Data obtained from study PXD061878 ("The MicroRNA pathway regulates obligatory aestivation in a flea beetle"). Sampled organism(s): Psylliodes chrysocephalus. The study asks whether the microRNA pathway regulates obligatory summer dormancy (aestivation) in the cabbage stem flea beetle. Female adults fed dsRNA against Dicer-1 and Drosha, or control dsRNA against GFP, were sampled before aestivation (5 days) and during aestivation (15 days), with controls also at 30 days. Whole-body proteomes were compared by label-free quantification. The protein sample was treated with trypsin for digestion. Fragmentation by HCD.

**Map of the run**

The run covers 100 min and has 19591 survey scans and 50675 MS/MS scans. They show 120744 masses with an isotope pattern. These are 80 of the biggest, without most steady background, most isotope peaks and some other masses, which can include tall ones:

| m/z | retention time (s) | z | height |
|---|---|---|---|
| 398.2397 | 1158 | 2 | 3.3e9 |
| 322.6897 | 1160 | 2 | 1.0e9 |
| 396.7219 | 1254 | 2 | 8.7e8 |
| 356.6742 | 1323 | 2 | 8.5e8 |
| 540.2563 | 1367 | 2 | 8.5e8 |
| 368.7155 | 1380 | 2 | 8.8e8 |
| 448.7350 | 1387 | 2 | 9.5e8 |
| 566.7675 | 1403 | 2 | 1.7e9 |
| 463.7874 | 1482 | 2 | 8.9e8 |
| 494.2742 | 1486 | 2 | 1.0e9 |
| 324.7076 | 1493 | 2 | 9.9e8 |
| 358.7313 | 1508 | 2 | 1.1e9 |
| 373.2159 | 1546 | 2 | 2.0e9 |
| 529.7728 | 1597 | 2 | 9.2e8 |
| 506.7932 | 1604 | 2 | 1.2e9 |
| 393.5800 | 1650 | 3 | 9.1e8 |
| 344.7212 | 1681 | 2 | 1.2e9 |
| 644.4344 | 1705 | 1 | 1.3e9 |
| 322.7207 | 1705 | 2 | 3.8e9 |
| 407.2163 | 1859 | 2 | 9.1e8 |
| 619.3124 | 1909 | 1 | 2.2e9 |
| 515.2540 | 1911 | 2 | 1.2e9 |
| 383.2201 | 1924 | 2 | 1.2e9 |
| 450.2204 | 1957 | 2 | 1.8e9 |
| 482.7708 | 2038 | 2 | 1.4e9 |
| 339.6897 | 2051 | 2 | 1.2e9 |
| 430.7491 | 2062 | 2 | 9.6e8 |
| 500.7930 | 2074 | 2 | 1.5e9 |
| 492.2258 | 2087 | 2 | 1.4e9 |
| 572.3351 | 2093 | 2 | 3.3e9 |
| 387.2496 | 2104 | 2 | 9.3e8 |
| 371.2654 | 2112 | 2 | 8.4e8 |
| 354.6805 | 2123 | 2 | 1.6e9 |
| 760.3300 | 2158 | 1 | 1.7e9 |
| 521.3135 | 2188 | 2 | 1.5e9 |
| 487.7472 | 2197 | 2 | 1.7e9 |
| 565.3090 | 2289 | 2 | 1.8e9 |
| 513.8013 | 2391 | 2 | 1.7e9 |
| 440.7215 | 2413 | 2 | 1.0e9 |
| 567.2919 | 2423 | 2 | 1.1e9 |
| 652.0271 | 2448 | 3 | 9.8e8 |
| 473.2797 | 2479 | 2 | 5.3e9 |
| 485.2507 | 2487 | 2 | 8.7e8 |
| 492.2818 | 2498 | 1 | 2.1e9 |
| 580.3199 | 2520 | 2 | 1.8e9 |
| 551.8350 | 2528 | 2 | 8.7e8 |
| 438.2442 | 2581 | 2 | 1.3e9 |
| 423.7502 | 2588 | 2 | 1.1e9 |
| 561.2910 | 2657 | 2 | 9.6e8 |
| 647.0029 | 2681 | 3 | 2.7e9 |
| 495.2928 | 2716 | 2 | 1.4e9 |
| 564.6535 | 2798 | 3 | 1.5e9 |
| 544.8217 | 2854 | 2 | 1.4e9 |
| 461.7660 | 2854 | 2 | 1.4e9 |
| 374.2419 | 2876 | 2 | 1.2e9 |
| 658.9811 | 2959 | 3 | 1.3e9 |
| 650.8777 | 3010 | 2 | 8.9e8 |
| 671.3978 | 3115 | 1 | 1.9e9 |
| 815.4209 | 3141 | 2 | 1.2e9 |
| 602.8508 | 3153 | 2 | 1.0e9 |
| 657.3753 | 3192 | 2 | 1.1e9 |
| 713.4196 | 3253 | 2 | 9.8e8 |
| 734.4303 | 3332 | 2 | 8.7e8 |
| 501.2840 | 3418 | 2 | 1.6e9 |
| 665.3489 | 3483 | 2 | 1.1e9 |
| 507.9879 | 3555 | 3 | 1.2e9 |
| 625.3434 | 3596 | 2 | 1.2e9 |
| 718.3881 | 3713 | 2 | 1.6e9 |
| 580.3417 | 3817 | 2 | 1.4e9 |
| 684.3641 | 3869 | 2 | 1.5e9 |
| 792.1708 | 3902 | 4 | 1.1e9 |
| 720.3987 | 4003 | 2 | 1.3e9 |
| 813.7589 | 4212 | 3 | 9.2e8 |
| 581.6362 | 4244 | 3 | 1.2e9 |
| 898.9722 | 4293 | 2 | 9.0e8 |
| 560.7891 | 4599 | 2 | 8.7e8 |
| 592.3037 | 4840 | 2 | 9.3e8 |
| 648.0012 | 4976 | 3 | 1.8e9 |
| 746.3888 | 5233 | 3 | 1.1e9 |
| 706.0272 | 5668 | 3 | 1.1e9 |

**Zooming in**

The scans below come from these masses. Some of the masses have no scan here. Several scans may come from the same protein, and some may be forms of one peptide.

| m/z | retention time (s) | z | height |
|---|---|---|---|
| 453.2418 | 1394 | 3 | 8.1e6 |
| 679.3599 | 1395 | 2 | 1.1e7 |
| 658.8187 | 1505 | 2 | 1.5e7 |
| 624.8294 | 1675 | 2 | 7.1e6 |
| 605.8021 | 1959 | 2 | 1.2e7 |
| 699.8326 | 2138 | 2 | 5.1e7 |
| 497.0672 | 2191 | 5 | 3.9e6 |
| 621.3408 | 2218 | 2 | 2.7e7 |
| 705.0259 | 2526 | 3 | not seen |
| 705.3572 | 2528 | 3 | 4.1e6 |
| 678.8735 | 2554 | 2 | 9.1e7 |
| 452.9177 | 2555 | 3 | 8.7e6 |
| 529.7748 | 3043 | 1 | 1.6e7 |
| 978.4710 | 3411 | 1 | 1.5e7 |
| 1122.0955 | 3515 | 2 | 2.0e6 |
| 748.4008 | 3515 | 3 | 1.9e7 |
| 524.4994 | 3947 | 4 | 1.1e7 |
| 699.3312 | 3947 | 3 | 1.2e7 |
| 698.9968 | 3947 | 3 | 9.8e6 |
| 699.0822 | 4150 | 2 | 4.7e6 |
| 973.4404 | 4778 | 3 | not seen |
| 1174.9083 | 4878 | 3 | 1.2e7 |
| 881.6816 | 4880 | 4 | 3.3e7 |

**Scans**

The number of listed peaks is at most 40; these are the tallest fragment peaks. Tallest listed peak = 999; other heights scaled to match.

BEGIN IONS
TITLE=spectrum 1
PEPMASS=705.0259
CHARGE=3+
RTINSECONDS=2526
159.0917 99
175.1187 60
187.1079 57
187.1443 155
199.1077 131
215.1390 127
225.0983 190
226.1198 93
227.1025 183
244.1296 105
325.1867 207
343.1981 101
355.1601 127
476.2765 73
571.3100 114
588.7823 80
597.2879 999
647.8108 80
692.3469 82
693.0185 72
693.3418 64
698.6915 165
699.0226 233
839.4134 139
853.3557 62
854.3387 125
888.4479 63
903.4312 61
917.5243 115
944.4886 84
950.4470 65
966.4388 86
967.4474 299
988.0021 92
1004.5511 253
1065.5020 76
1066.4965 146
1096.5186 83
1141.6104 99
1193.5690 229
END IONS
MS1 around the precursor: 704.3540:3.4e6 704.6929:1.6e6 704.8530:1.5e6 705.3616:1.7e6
Proposed peptide: HSLTSGTTWHSGSLVWSLR with an M+1 precursor
Confidence in the match: 90%
Runners-up: nothing close
Source protein: Sarcosine dehydrogenase (PSYICH_LOCUS4877, A0A9P0GBV2)
Peak annotations: 1004.5511: y9 | 699.0226: prec-NH3 3+ | 225.0983: b2 | 698.6915: prec-H2O 3+ | 917.5243: y8 | 571.3100: y10 2+ | 1141.6104: y10 | 159.0917: imm. W | 988.0021: y18 2+ | 944.4886: y17 2+ | 175.1187: y1

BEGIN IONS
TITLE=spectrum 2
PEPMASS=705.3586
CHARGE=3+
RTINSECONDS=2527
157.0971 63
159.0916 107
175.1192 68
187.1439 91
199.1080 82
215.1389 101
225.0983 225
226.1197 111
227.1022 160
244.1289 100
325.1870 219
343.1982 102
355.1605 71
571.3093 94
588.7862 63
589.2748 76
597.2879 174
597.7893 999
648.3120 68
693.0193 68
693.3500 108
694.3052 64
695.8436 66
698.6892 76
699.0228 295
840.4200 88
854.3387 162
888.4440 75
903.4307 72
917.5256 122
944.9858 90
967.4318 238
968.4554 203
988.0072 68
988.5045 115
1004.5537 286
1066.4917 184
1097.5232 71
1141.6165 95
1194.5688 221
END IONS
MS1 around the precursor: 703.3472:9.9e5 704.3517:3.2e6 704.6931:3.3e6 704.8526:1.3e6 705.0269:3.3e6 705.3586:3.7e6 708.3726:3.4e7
Proposed peptide: HSLTSGTTWHSGSLVWSLR with an M+2 precursor
Confidence in the match: 90%
Runners-up: nothing close
Source protein: Sarcosine dehydrogenase (PSYICH_LOCUS4877, A0A9P0GBV2)
Peak annotations: 699.0228: prec-NH3 3+ | 1004.5537: y9 | 225.0983: b2 | 917.5256: y8 | 988.5045: y18 2+ iso1 | 159.0916: imm. W | 1141.6165: y10 | 571.3093: y10 2+ | 698.6892: prec-H2O 3+ | 589.2748: b11-H2O 2+ | 988.0072: y18 2+ | 175.1192: y1

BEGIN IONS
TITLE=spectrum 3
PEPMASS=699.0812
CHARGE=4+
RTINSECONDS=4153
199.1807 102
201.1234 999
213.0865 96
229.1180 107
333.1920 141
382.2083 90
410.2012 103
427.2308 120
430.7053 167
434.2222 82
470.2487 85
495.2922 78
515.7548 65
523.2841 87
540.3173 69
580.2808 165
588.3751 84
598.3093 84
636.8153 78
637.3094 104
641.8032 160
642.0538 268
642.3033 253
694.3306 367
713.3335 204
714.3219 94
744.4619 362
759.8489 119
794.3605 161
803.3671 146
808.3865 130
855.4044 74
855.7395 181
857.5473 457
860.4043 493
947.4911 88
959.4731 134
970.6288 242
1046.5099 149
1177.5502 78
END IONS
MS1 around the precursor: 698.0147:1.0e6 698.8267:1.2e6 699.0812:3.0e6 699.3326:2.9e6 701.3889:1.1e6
Proposed peptide: DLPDEKFHLYELDMSVFDQHWK with an M+1 precursor
Confidence in the match: 90%
Runners-up: nothing close
Source protein: Sarcosine dehydrogenase (PSYICH_LOCUS4877, A0A9P0GBV2)
Peak annotations: 201.1234: a2 | 860.4043: y6 | 694.3306: b11 2+ | 642.0538: y20 4+ iso1 | 642.3033: y20 4+ iso2 | 713.3335: y5 | 855.7395: y20 3+ iso1 | 430.7053: y6 2+ | 641.8032: y20 4+ | 1046.5099: y8 | 333.1920: y2 | 959.4731: y7 | 808.3865: b13 2+ | 229.1180: b2 | 213.0865: PD internal | 470.2487: y3 | 598.3093: y4 | 1177.5502: y9 | 855.4044: y20 3+

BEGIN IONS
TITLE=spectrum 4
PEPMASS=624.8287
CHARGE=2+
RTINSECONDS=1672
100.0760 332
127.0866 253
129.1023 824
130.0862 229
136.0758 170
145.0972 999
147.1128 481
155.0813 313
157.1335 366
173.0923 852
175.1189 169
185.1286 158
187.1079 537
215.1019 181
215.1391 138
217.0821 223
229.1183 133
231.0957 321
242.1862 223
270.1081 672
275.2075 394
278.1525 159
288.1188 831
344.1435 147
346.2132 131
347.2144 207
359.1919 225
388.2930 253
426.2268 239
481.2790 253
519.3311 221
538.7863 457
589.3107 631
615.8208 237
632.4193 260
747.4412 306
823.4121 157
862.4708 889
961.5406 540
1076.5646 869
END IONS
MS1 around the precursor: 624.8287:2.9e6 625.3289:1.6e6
Proposed peptide: ATDVDDLMLKK
Confidence in the match: 99%
Runners-up: nothing close
Source protein: Sarcosine dehydrogenase (PSYICH_LOCUS4877, A0A9P0GBV2)
Peak annotations: 145.0972: a2 | 862.4708: y7 | 1076.5646: y9 | 173.0923: b2 | 288.1188: b3 | 129.1023: y1-H2O | 270.1081: b3-H2O | 589.3107: y10 2+ | 961.5406: y8 | 187.1079: DV-CO internal | 147.1128: y1 | 538.7863: y9 2+ | 275.2075: y2 | 155.0813: b2-H2O | 747.4412: y6 | 632.4193: y5 | 388.2930: y3 | 615.8208: prec-H2O 2+ | 130.0862: y1-NH3 | 242.1862: LK internal | 217.0821: TD internal | 519.3311: y4 | 215.1019: DV internal | 344.1435: DDL internal | 229.1183: DL internal

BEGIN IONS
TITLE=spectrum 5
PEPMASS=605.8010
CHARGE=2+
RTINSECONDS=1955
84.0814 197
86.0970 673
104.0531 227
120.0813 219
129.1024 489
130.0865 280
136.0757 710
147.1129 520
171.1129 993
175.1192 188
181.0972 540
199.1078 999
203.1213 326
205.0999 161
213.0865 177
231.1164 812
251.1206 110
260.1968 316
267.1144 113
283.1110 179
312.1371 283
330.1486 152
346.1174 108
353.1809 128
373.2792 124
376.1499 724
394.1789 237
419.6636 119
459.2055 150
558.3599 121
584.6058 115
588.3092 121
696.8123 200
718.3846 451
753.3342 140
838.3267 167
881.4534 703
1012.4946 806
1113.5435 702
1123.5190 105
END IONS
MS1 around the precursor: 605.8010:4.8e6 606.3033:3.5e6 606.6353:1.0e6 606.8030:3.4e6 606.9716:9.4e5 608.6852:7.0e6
Proposed peptide: PTMYC[Carbamidomethyl]NALIK
Confidence in the match: 99%
Runners-up: nothing close
Source protein: Sarcosine dehydrogenase (PSYICH_LOCUS4877, A0A9P0GBV2)
Peak annotations: 199.1078: b2 | 171.1129: a2 | 1012.4946: y8 | 136.0757: imm. Y | 881.4534: y7 | 1113.5435: y9 | 86.0970: imm. L/I | 181.0972: b2-H2O | 147.1129: y1 | 129.1024: y1-H2O | 718.3846: y6 | 260.1968: y2 | 312.1371: b3-H2O | 130.0865: y1-NH3 | 104.0531: imm. M | 84.0814: imm. K-NH3 | 838.3267: b7 | 330.1486: b3 | 459.2055: C[Carbamidomethyl]NAL internal | 373.2792: y3 | 558.3599: y5 | 346.1174: C[Carbamidomethyl]NA internal

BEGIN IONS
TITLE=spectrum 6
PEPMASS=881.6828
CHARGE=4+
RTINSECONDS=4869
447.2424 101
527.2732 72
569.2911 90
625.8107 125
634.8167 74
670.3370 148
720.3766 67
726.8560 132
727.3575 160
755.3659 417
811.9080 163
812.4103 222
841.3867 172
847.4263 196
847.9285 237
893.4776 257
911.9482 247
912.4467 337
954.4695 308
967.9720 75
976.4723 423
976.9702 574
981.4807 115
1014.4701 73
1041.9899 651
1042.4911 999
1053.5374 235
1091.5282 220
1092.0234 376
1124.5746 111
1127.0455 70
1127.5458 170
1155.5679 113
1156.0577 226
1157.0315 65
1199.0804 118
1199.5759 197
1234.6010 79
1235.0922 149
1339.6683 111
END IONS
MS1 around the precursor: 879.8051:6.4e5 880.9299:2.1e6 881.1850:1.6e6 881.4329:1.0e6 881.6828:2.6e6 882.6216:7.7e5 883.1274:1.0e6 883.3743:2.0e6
Proposed peptide: IDQFHEALVASGAVMEEALGWERPAYFVNDR with an M+3 precursor
Confidence in the match: 99%
Runners-up: nothing close
Source protein: Sarcosine dehydrogenase (PSYICH_LOCUS4877, A0A9P0GBV2)
Peak annotations: 1042.4911: y17 2+ iso1 | 1041.9899: y17 2+ | 976.9702: y16 2+ iso1 | 976.4723: y16 2+ | 755.3659: y12 2+ | 1092.0234: y18 2+ iso1 | 912.4467: y15 2+ iso1 | 954.4695: b8 | 911.9482: y15 2+ | 847.9285: y14 2+ iso1 | 1053.5374: b9 | 812.4103: y13 2+ iso1 | 1091.5282: y18 2+ | 1199.5759: y21 2+ iso1 | 847.4263: y14 2+ | 841.3867: b7 | 1127.5458: y19 2+ iso1 | 811.9080: y13 2+ | 727.3575: y11 2+ iso1 | 670.3370: b13 2+ | 726.8560: y11 2+ | 625.8107: b12-H2O 2+ | 1199.0804: y21 2+ | 981.4807: y8 | 1124.5746: b10 | 1339.6683: b13 | 569.2911: y9 2+ | 634.8167: b12 2+ | 527.2732: b9 2+ | 1127.0455: y19 2+

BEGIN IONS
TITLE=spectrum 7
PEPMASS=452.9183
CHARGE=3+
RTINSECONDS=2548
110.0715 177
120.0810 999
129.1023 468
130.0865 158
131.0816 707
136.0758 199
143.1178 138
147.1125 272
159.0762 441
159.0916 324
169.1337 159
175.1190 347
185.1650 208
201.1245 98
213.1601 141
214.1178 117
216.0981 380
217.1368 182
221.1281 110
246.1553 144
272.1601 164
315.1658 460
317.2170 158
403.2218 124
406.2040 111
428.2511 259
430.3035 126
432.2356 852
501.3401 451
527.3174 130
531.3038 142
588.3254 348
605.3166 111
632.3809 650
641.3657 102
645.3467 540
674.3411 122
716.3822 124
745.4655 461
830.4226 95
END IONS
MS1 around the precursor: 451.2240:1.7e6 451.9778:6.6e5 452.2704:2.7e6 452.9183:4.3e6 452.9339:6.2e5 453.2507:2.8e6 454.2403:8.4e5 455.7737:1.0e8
Proposed peptide: TNVIVNAGGVWAR
Confidence in the match: 99%
Runners-up: nothing close
Source protein: Sarcosine dehydrogenase (PSYICH_LOCUS4877, A0A9P0GBV2)
Peak annotations: 432.2356: y3 | 645.3467: y6 | 315.1658: b3 | 216.0981: b2 | 588.3254: y5 | 175.1190: y1 | 159.0916: imm. W | 428.2511: b4 | 246.1553: y2 | 531.3038: y4 | 527.3174: b5 | 716.3822: y7 | 214.1178: GGV internal | 641.3657: b6 | 830.4226: y8

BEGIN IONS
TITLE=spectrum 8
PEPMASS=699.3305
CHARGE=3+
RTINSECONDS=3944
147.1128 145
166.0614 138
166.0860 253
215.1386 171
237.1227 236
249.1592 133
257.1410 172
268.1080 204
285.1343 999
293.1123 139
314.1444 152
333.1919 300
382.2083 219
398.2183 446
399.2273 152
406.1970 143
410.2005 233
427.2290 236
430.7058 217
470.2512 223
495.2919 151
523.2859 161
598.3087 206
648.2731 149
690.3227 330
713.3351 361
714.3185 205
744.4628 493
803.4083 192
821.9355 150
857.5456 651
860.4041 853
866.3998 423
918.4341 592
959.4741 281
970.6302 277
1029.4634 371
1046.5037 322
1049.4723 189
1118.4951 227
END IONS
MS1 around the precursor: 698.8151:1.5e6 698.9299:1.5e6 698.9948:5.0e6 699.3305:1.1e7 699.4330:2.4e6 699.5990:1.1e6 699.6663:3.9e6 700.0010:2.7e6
Proposed peptide: FHLYELDMSVFDQHWK with an M+1 precursor
Confidence in the match: 99%
Runners-up: nothing close
Source protein: Sarcosine dehydrogenase (PSYICH_LOCUS4877, A0A9P0GBV2)
Peak annotations: 285.1343: b2 | 860.4041: y6 | 918.4341: b7 | 398.2183: b3 | 713.3351: y5 | 690.3227: b5 | 1046.5037: y8 | 333.1919: y2 | 959.4741: y7 | 1118.4951: b9-H2O | 470.2512: y3 | 430.7058: y6 2+ | 598.3087: y4 | 803.4083: b6 | 1049.4723: b8 | 257.1410: a2 | 147.1128: y1 | 406.1970: LYE internal | 293.1123: YE internal

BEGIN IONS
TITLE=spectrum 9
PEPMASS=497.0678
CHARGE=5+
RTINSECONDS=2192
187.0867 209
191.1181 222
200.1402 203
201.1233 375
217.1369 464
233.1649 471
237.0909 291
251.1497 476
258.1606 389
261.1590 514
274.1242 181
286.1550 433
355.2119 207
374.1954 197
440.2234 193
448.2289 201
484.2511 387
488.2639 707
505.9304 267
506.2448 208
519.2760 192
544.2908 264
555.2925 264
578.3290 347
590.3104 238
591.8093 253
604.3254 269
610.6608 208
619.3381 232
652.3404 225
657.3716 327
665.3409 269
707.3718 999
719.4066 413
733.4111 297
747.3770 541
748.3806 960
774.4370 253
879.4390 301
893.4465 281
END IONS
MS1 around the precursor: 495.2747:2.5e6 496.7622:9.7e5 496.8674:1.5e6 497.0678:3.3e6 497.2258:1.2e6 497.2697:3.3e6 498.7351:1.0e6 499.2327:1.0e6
Proposed peptide: LHTLGHYLNLESHIISPAEAHK with an M+1 precursor
Confidence in the match: 80%
Runners-up: nothing close
Source protein: Sarcosine dehydrogenase (PSYICH_LOCUS4877, A0A9P0GBV2), if the peptide is right
Peak annotations: 707.3718: y13-H2O 2+ | 251.1497: b2 | 484.2511: y4 | 505.9304: b13 3+ | 555.2925: y5 | 652.3404: y6 | 355.2119: y3 | 440.2234: y12 3+

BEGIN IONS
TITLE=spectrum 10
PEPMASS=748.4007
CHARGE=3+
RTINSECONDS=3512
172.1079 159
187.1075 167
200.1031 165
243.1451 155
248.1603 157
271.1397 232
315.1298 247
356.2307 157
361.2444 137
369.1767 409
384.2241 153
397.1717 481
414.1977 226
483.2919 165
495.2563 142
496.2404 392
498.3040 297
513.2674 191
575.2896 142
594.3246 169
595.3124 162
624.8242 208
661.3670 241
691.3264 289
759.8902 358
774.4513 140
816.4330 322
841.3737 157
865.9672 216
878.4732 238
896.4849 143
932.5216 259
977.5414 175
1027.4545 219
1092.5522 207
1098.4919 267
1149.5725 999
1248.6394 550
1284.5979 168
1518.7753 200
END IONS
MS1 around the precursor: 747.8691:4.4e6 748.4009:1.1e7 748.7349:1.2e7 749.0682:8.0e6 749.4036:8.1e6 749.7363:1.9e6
Proposed peptide: QADVVVLGGGVVGC[Carbamidomethyl]SALYHLTK
Confidence in the match: 99%
Runners-up: nothing close
Source protein: Sarcosine dehydrogenase (PSYICH_LOCUS4877, A0A9P0GBV2)
Peak annotations: 1149.5725: y10 | 1248.6394: y11 | 397.1717: b4-NH3 | 496.2404: b5-NH3 | 759.8902: y15 2+ | 816.4330: y16 2+ | 498.3040: y4 | 932.5216: y8 | 315.1298: b3 | 661.3670: y5 | 878.4732: b10-H2O | 271.1397: GGGV internal | 414.1977: b4 | 865.9672: y17 2+ | 624.8242: y11 2+ | 1092.5522: y9 | 1518.7753: y15 | 513.2674: b5 | 977.5414: b11-H2O | 594.3246: b6-H2O | 200.1031: b2 | 595.3124: b6-NH3 | 172.1079: a2 | 248.1603: y2 | 896.4849: b10 | 575.2896: y10 2+ | 495.2563: b5-H2O | 774.4513: y6 | 361.2444: y3

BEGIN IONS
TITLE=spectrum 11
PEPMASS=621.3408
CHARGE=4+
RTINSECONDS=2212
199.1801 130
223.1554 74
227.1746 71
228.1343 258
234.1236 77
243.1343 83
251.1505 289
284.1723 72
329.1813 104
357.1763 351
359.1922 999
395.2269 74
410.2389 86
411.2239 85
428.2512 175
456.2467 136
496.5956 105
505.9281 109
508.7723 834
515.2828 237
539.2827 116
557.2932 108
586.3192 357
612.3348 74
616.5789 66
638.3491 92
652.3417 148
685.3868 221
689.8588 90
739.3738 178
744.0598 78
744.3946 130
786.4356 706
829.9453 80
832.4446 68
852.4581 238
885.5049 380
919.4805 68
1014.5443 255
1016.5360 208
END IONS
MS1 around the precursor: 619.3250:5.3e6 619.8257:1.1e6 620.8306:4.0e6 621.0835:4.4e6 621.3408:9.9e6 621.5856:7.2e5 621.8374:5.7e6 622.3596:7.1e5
Proposed peptide: LHTLGHYLNLESHIISPAEAHK with an M+2 precursor
Confidence in the match: 90%
Runners-up: nothing close
Source protein: Sarcosine dehydrogenase (PSYICH_LOCUS4877, A0A9P0GBV2)
Peak annotations: 586.3192: y11-H2O 2+ | 357.1763: NLE internal | 251.1505: b2 | 852.4581: y8 | 739.3738: y7 | 652.3417: y6 | 744.3946: y20 3+ iso1 | 505.9281: b13 3+ | 689.8588: b12 2+ | 829.9453: y15 2+ | 744.0598: y20 3+ | 223.1554: a2 | 284.1723: y2 | 616.5789: prec-NH3 4+

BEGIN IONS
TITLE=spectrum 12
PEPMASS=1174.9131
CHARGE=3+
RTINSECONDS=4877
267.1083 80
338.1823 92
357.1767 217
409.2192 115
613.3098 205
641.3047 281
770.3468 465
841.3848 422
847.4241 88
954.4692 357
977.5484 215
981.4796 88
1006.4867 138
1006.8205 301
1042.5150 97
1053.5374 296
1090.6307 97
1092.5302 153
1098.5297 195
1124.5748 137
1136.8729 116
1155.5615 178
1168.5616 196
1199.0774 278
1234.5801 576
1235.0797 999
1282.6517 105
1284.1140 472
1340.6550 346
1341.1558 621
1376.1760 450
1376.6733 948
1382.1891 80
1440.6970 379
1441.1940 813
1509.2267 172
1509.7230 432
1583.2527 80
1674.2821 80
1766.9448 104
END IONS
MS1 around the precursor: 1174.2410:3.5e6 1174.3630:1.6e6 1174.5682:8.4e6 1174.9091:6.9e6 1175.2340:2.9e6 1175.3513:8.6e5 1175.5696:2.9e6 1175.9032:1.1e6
Proposed peptide: IDQFHEALVASGAVMEEALGWERPAYFVNDR with an M+2 precursor
Confidence in the match: 90%
Runners-up: nothing close
Source protein: Sarcosine dehydrogenase (PSYICH_LOCUS4877, A0A9P0GBV2)
Peak annotations: 1235.0797: y22 2+ iso1 | 1376.6733: y25 2+ iso1 | 1441.1940: y26 2+ iso1 | 1341.1558: y24 2+ iso1 | 1234.5801: y22 2+ | 1284.1140: y23 2+ | 770.3468: b6 | 1376.1760: y25 2+ | 1509.7230: y12 | 841.3848: b7 | 1440.6970: y26 2+ | 954.4692: b8 | 1340.6550: y24 2+ | 1053.5374: b9 | 641.3047: b5 | 1199.0774: y21 2+ | 357.1767: b3 | 613.3098: a5 | 1168.5616: prec-NH3 3+ | 1155.5615: y20 2+ | 1509.2267: y27 2+ | 1006.4867: b19 2+ | 1124.5748: b10 | 981.4796: y8 | 847.4241: y14 2+ | 267.1083: HE internal

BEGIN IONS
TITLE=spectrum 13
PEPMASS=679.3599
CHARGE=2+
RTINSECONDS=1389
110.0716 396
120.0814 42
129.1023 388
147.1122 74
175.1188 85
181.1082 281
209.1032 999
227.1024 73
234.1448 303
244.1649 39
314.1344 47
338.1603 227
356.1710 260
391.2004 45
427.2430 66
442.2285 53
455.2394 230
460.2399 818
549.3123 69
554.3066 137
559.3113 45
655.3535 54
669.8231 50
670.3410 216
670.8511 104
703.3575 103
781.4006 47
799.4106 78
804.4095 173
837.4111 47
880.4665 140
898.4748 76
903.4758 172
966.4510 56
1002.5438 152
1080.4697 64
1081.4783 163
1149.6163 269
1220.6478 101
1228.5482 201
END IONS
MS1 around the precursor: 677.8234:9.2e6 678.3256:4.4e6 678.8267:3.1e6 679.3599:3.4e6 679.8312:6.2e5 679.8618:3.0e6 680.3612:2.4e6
Proposed peptide: HAFVVTGSVPESK
Confidence in the match: 99%
Runners-up: nothing close
Source protein: Sarcosine dehydrogenase (PSYICH_LOCUS4877, A0A9P0GBV2)
Peak annotations: 209.1032: b2 | 460.2399: y4 | 110.0716: imm. H | 129.1023: y1-H2O | 234.1448: y2 | 181.1082: a2 | 1149.6163: y11 | 356.1710: b3 | 455.2394: b4 | 338.1603: b3-H2O | 804.4095: y8 | 903.4758: y9 | 1002.5438: y10 | 880.4665: b9-H2O | 554.3066: b5 | 670.8511: prec-NH3 2+ | 703.3575: y7 | 1220.6478: y12 | 799.4106: b8 | 898.4748: b9 | 147.1122: y1 | 227.1024: PE internal | 427.2430: a4 | 655.3535: b6 | 442.2285: y4-H2O | 314.1344: PES internal | 781.4006: b8-H2O | 391.2004: b8-H2O 2+ | 559.3113: y5 | 120.0814: imm. F

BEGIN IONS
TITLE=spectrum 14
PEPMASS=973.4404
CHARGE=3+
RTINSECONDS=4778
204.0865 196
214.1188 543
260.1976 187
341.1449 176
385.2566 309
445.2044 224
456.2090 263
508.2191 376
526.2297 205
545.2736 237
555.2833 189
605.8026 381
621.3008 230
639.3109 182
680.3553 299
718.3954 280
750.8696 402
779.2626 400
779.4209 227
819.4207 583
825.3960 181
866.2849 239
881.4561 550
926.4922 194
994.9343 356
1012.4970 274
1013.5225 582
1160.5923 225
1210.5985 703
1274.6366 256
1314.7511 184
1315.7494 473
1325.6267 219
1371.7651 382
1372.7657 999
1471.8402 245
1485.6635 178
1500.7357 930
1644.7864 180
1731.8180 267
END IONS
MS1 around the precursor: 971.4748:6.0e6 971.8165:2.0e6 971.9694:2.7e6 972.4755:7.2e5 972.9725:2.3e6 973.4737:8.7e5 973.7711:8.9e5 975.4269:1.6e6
Proposed peptide: SFYGALW[Oxidation]SPADGYC[Carbamidomethyl]DPTMYC[Carbamidomethyl]NALIK with an M+2 precursor
Confidence in the match: 45%
Runners-up: SFYGALWSP[Oxidation]ADGYC[Carbamidomethyl]DPTMYC[Carbamidomethyl]NALIK with an M+2 precursor, probability 45%
The site of the modification is ambiguous.
Source protein: Sarcosine dehydrogenase (PSYICH_LOCUS4877, A0A9P0GBV2)
Peak annotations (best match): 1210.5985: y10 | 881.4561: y7 | 605.8026: y10 2+ | 508.2191: b5-H2O | 994.9343: y17 2+ | 718.3954: y6 | 1012.4970: y8 | 621.3008: b6-H2O | 1325.6267: y11 | 526.2297: b5 | 260.1976: y2 | 639.3109: b6 | 1485.6635: y12 | 341.1449: PADG internal

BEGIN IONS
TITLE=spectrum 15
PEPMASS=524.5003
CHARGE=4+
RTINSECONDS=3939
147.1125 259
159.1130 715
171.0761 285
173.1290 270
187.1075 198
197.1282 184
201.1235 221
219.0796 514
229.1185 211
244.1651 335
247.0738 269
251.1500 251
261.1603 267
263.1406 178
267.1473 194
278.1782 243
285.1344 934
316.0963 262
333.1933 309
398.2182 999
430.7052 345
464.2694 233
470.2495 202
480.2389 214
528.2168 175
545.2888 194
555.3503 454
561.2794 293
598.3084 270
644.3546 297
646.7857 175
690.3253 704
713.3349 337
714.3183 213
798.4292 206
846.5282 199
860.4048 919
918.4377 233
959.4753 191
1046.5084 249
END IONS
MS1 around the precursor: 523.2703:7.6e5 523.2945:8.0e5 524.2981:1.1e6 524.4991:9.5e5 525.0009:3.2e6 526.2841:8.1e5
Proposed peptide: FHLYELDMSVFDQHWK
Confidence in the match: 99%
Runners-up: nothing close
Source protein: Sarcosine dehydrogenase (PSYICH_LOCUS4877, A0A9P0GBV2)
Peak annotations: 398.2182: b3 | 285.1344: b2 | 860.4048: y6 | 159.1130: SV-CO internal | 690.3253: b5 | 219.0796: MS internal | 430.7052: y6 2+ | 713.3349: y5 | 333.1933: y2 | 561.2794: b4 | 598.3084: y4 | 247.0738: DM internal | 147.1125: y1 | 251.1500: HL internal | 1046.5084: y8 | 918.4377: b7 | 201.1235: LD-CO internal | 480.2389: y7 2+ | 229.1185: LD internal | 470.2495: y3 | 187.1075: SV internal | 959.4753: y7 | 528.2168: FDQH internal | 646.7857: y10 2+

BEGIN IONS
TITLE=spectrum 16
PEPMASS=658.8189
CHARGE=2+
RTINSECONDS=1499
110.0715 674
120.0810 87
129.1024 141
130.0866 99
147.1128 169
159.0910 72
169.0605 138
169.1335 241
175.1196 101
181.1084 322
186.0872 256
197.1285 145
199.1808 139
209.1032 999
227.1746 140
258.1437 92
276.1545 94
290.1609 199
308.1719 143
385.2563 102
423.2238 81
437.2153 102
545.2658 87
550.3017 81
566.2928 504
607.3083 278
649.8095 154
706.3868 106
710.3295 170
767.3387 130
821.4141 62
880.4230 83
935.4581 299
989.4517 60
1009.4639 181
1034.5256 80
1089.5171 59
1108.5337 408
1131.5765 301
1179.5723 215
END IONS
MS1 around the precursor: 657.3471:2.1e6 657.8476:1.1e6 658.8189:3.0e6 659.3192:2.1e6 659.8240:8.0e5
Proposed peptide: HAVELC[Carbamidomethyl]PSFEK
Confidence in the match: 99%
Runners-up: nothing close
Source protein: Sarcosine dehydrogenase (PSYICH_LOCUS4877, A0A9P0GBV2)
Peak annotations: 209.1032: b2 | 110.0715: imm. H | 1108.5337: y9 | 181.1084: a2 | 607.3083: y5 | 1179.5723: y10 | 290.1609: b3-H2O | 1009.4639: y8 | 710.3295: b6 | 147.1128: y1 | 649.8095: prec-H2O 2+ | 308.1719: b3 | 129.1024: y1-H2O | 767.3387: y6 | 437.2153: b4 | 130.0866: y1-NH3 | 276.1545: y2 | 258.1437: y2-H2O | 120.0810: imm. F | 880.4230: y7 | 423.2238: y3 | 550.3017: b5
Probable second peptide in the scan: GQPVNDTGYPIR, charge 2, m/z 658.83; its peaks: 175.1196: y1 | 186.0872: b2 | 385.2563: y3 | 706.3868: y6 | 821.4141: y7 | 935.4581: y8 | 1034.5256: y9 | 1131.5765: y10

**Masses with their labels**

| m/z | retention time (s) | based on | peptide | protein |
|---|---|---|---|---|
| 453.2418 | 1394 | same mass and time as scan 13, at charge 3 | HAFVVTGSVPESK | Sarcosine dehydrogenase (A0A9P0GBV2) |
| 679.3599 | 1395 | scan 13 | HAFVVTGSVPESK | Sarcosine dehydrogenase (A0A9P0GBV2) |
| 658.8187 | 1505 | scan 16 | HAVELC[Carbamidomethyl]PSFEK | Sarcosine dehydrogenase (A0A9P0GBV2) |
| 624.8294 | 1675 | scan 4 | ATDVDDLMLKK | Sarcosine dehydrogenase (A0A9P0GBV2) |
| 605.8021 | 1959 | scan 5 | PTMYC[Carbamidomethyl]NALIK | Sarcosine dehydrogenase (A0A9P0GBV2) |
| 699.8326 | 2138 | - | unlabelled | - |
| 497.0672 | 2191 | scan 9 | LHTLGHYLNLESHIISPAEAHK with an M+1 precursor (uncertain) | Sarcosine dehydrogenase (A0A9P0GBV2), if the peptide is right |
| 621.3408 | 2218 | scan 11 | LHTLGHYLNLESHIISPAEAHK with an M+2 precursor | Sarcosine dehydrogenase (A0A9P0GBV2) |
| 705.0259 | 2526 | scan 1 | HSLTSGTTWHSGSLVWSLR with an M+1 precursor | Sarcosine dehydrogenase (A0A9P0GBV2) |
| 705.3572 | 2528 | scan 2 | HSLTSGTTWHSGSLVWSLR with an M+2 precursor | Sarcosine dehydrogenase (A0A9P0GBV2) |
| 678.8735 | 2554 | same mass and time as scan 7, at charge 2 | TNVIVNAGGVWAR | Sarcosine dehydrogenase (A0A9P0GBV2) |
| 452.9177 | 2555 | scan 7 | TNVIVNAGGVWAR | Sarcosine dehydrogenase (A0A9P0GBV2) |
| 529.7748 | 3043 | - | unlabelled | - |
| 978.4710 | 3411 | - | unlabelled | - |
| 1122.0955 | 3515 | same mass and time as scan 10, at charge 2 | QADVVVLGGGVVGC[Carbamidomethyl]SALYHLTK | Sarcosine dehydrogenase (A0A9P0GBV2) |
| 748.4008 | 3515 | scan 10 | QADVVVLGGGVVGC[Carbamidomethyl]SALYHLTK | Sarcosine dehydrogenase (A0A9P0GBV2) |
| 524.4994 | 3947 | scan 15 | FHLYELDMSVFDQHWK | Sarcosine dehydrogenase (A0A9P0GBV2) |
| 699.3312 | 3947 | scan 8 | FHLYELDMSVFDQHWK with an M+1 precursor | Sarcosine dehydrogenase (A0A9P0GBV2) |
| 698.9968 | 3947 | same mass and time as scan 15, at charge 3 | FHLYELDMSVFDQHWK | Sarcosine dehydrogenase (A0A9P0GBV2) |
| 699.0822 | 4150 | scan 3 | DLPDEKFHLYELDMSVFDQHWK with an M+1 precursor | Sarcosine dehydrogenase (A0A9P0GBV2) |
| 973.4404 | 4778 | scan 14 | SFYGALW[Oxidation]SPADGYC[Carbamidomethyl]DPTMYC[Carbamidomethyl]NALIK with an M+2 precursor (site uncertain) | Sarcosine dehydrogenase (A0A9P0GBV2) |
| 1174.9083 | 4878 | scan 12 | IDQFHEALVASGAVMEEALGWERPAYFVNDR with an M+2 precursor | Sarcosine dehydrogenase (A0A9P0GBV2) |
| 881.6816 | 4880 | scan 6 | IDQFHEALVASGAVMEEALGWERPAYFVNDR with an M+3 precursor | Sarcosine dehydrogenase (A0A9P0GBV2) |

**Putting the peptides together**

- Scans 1, 2, 3, 4, 5, 6, 7, 8, 10, 11, 12, 13, 14, 15 and 16: 12 peptides of Sarcosine dehydrogenase (PSYICH_LOCUS4877, A0A9P0GBV2). These scans cover residues 36-57, 68-97, 136-157, 166-190, 232-244, 261-273, 308-340 and 452-482 of its 894 residues. Scan 9 may belong here too.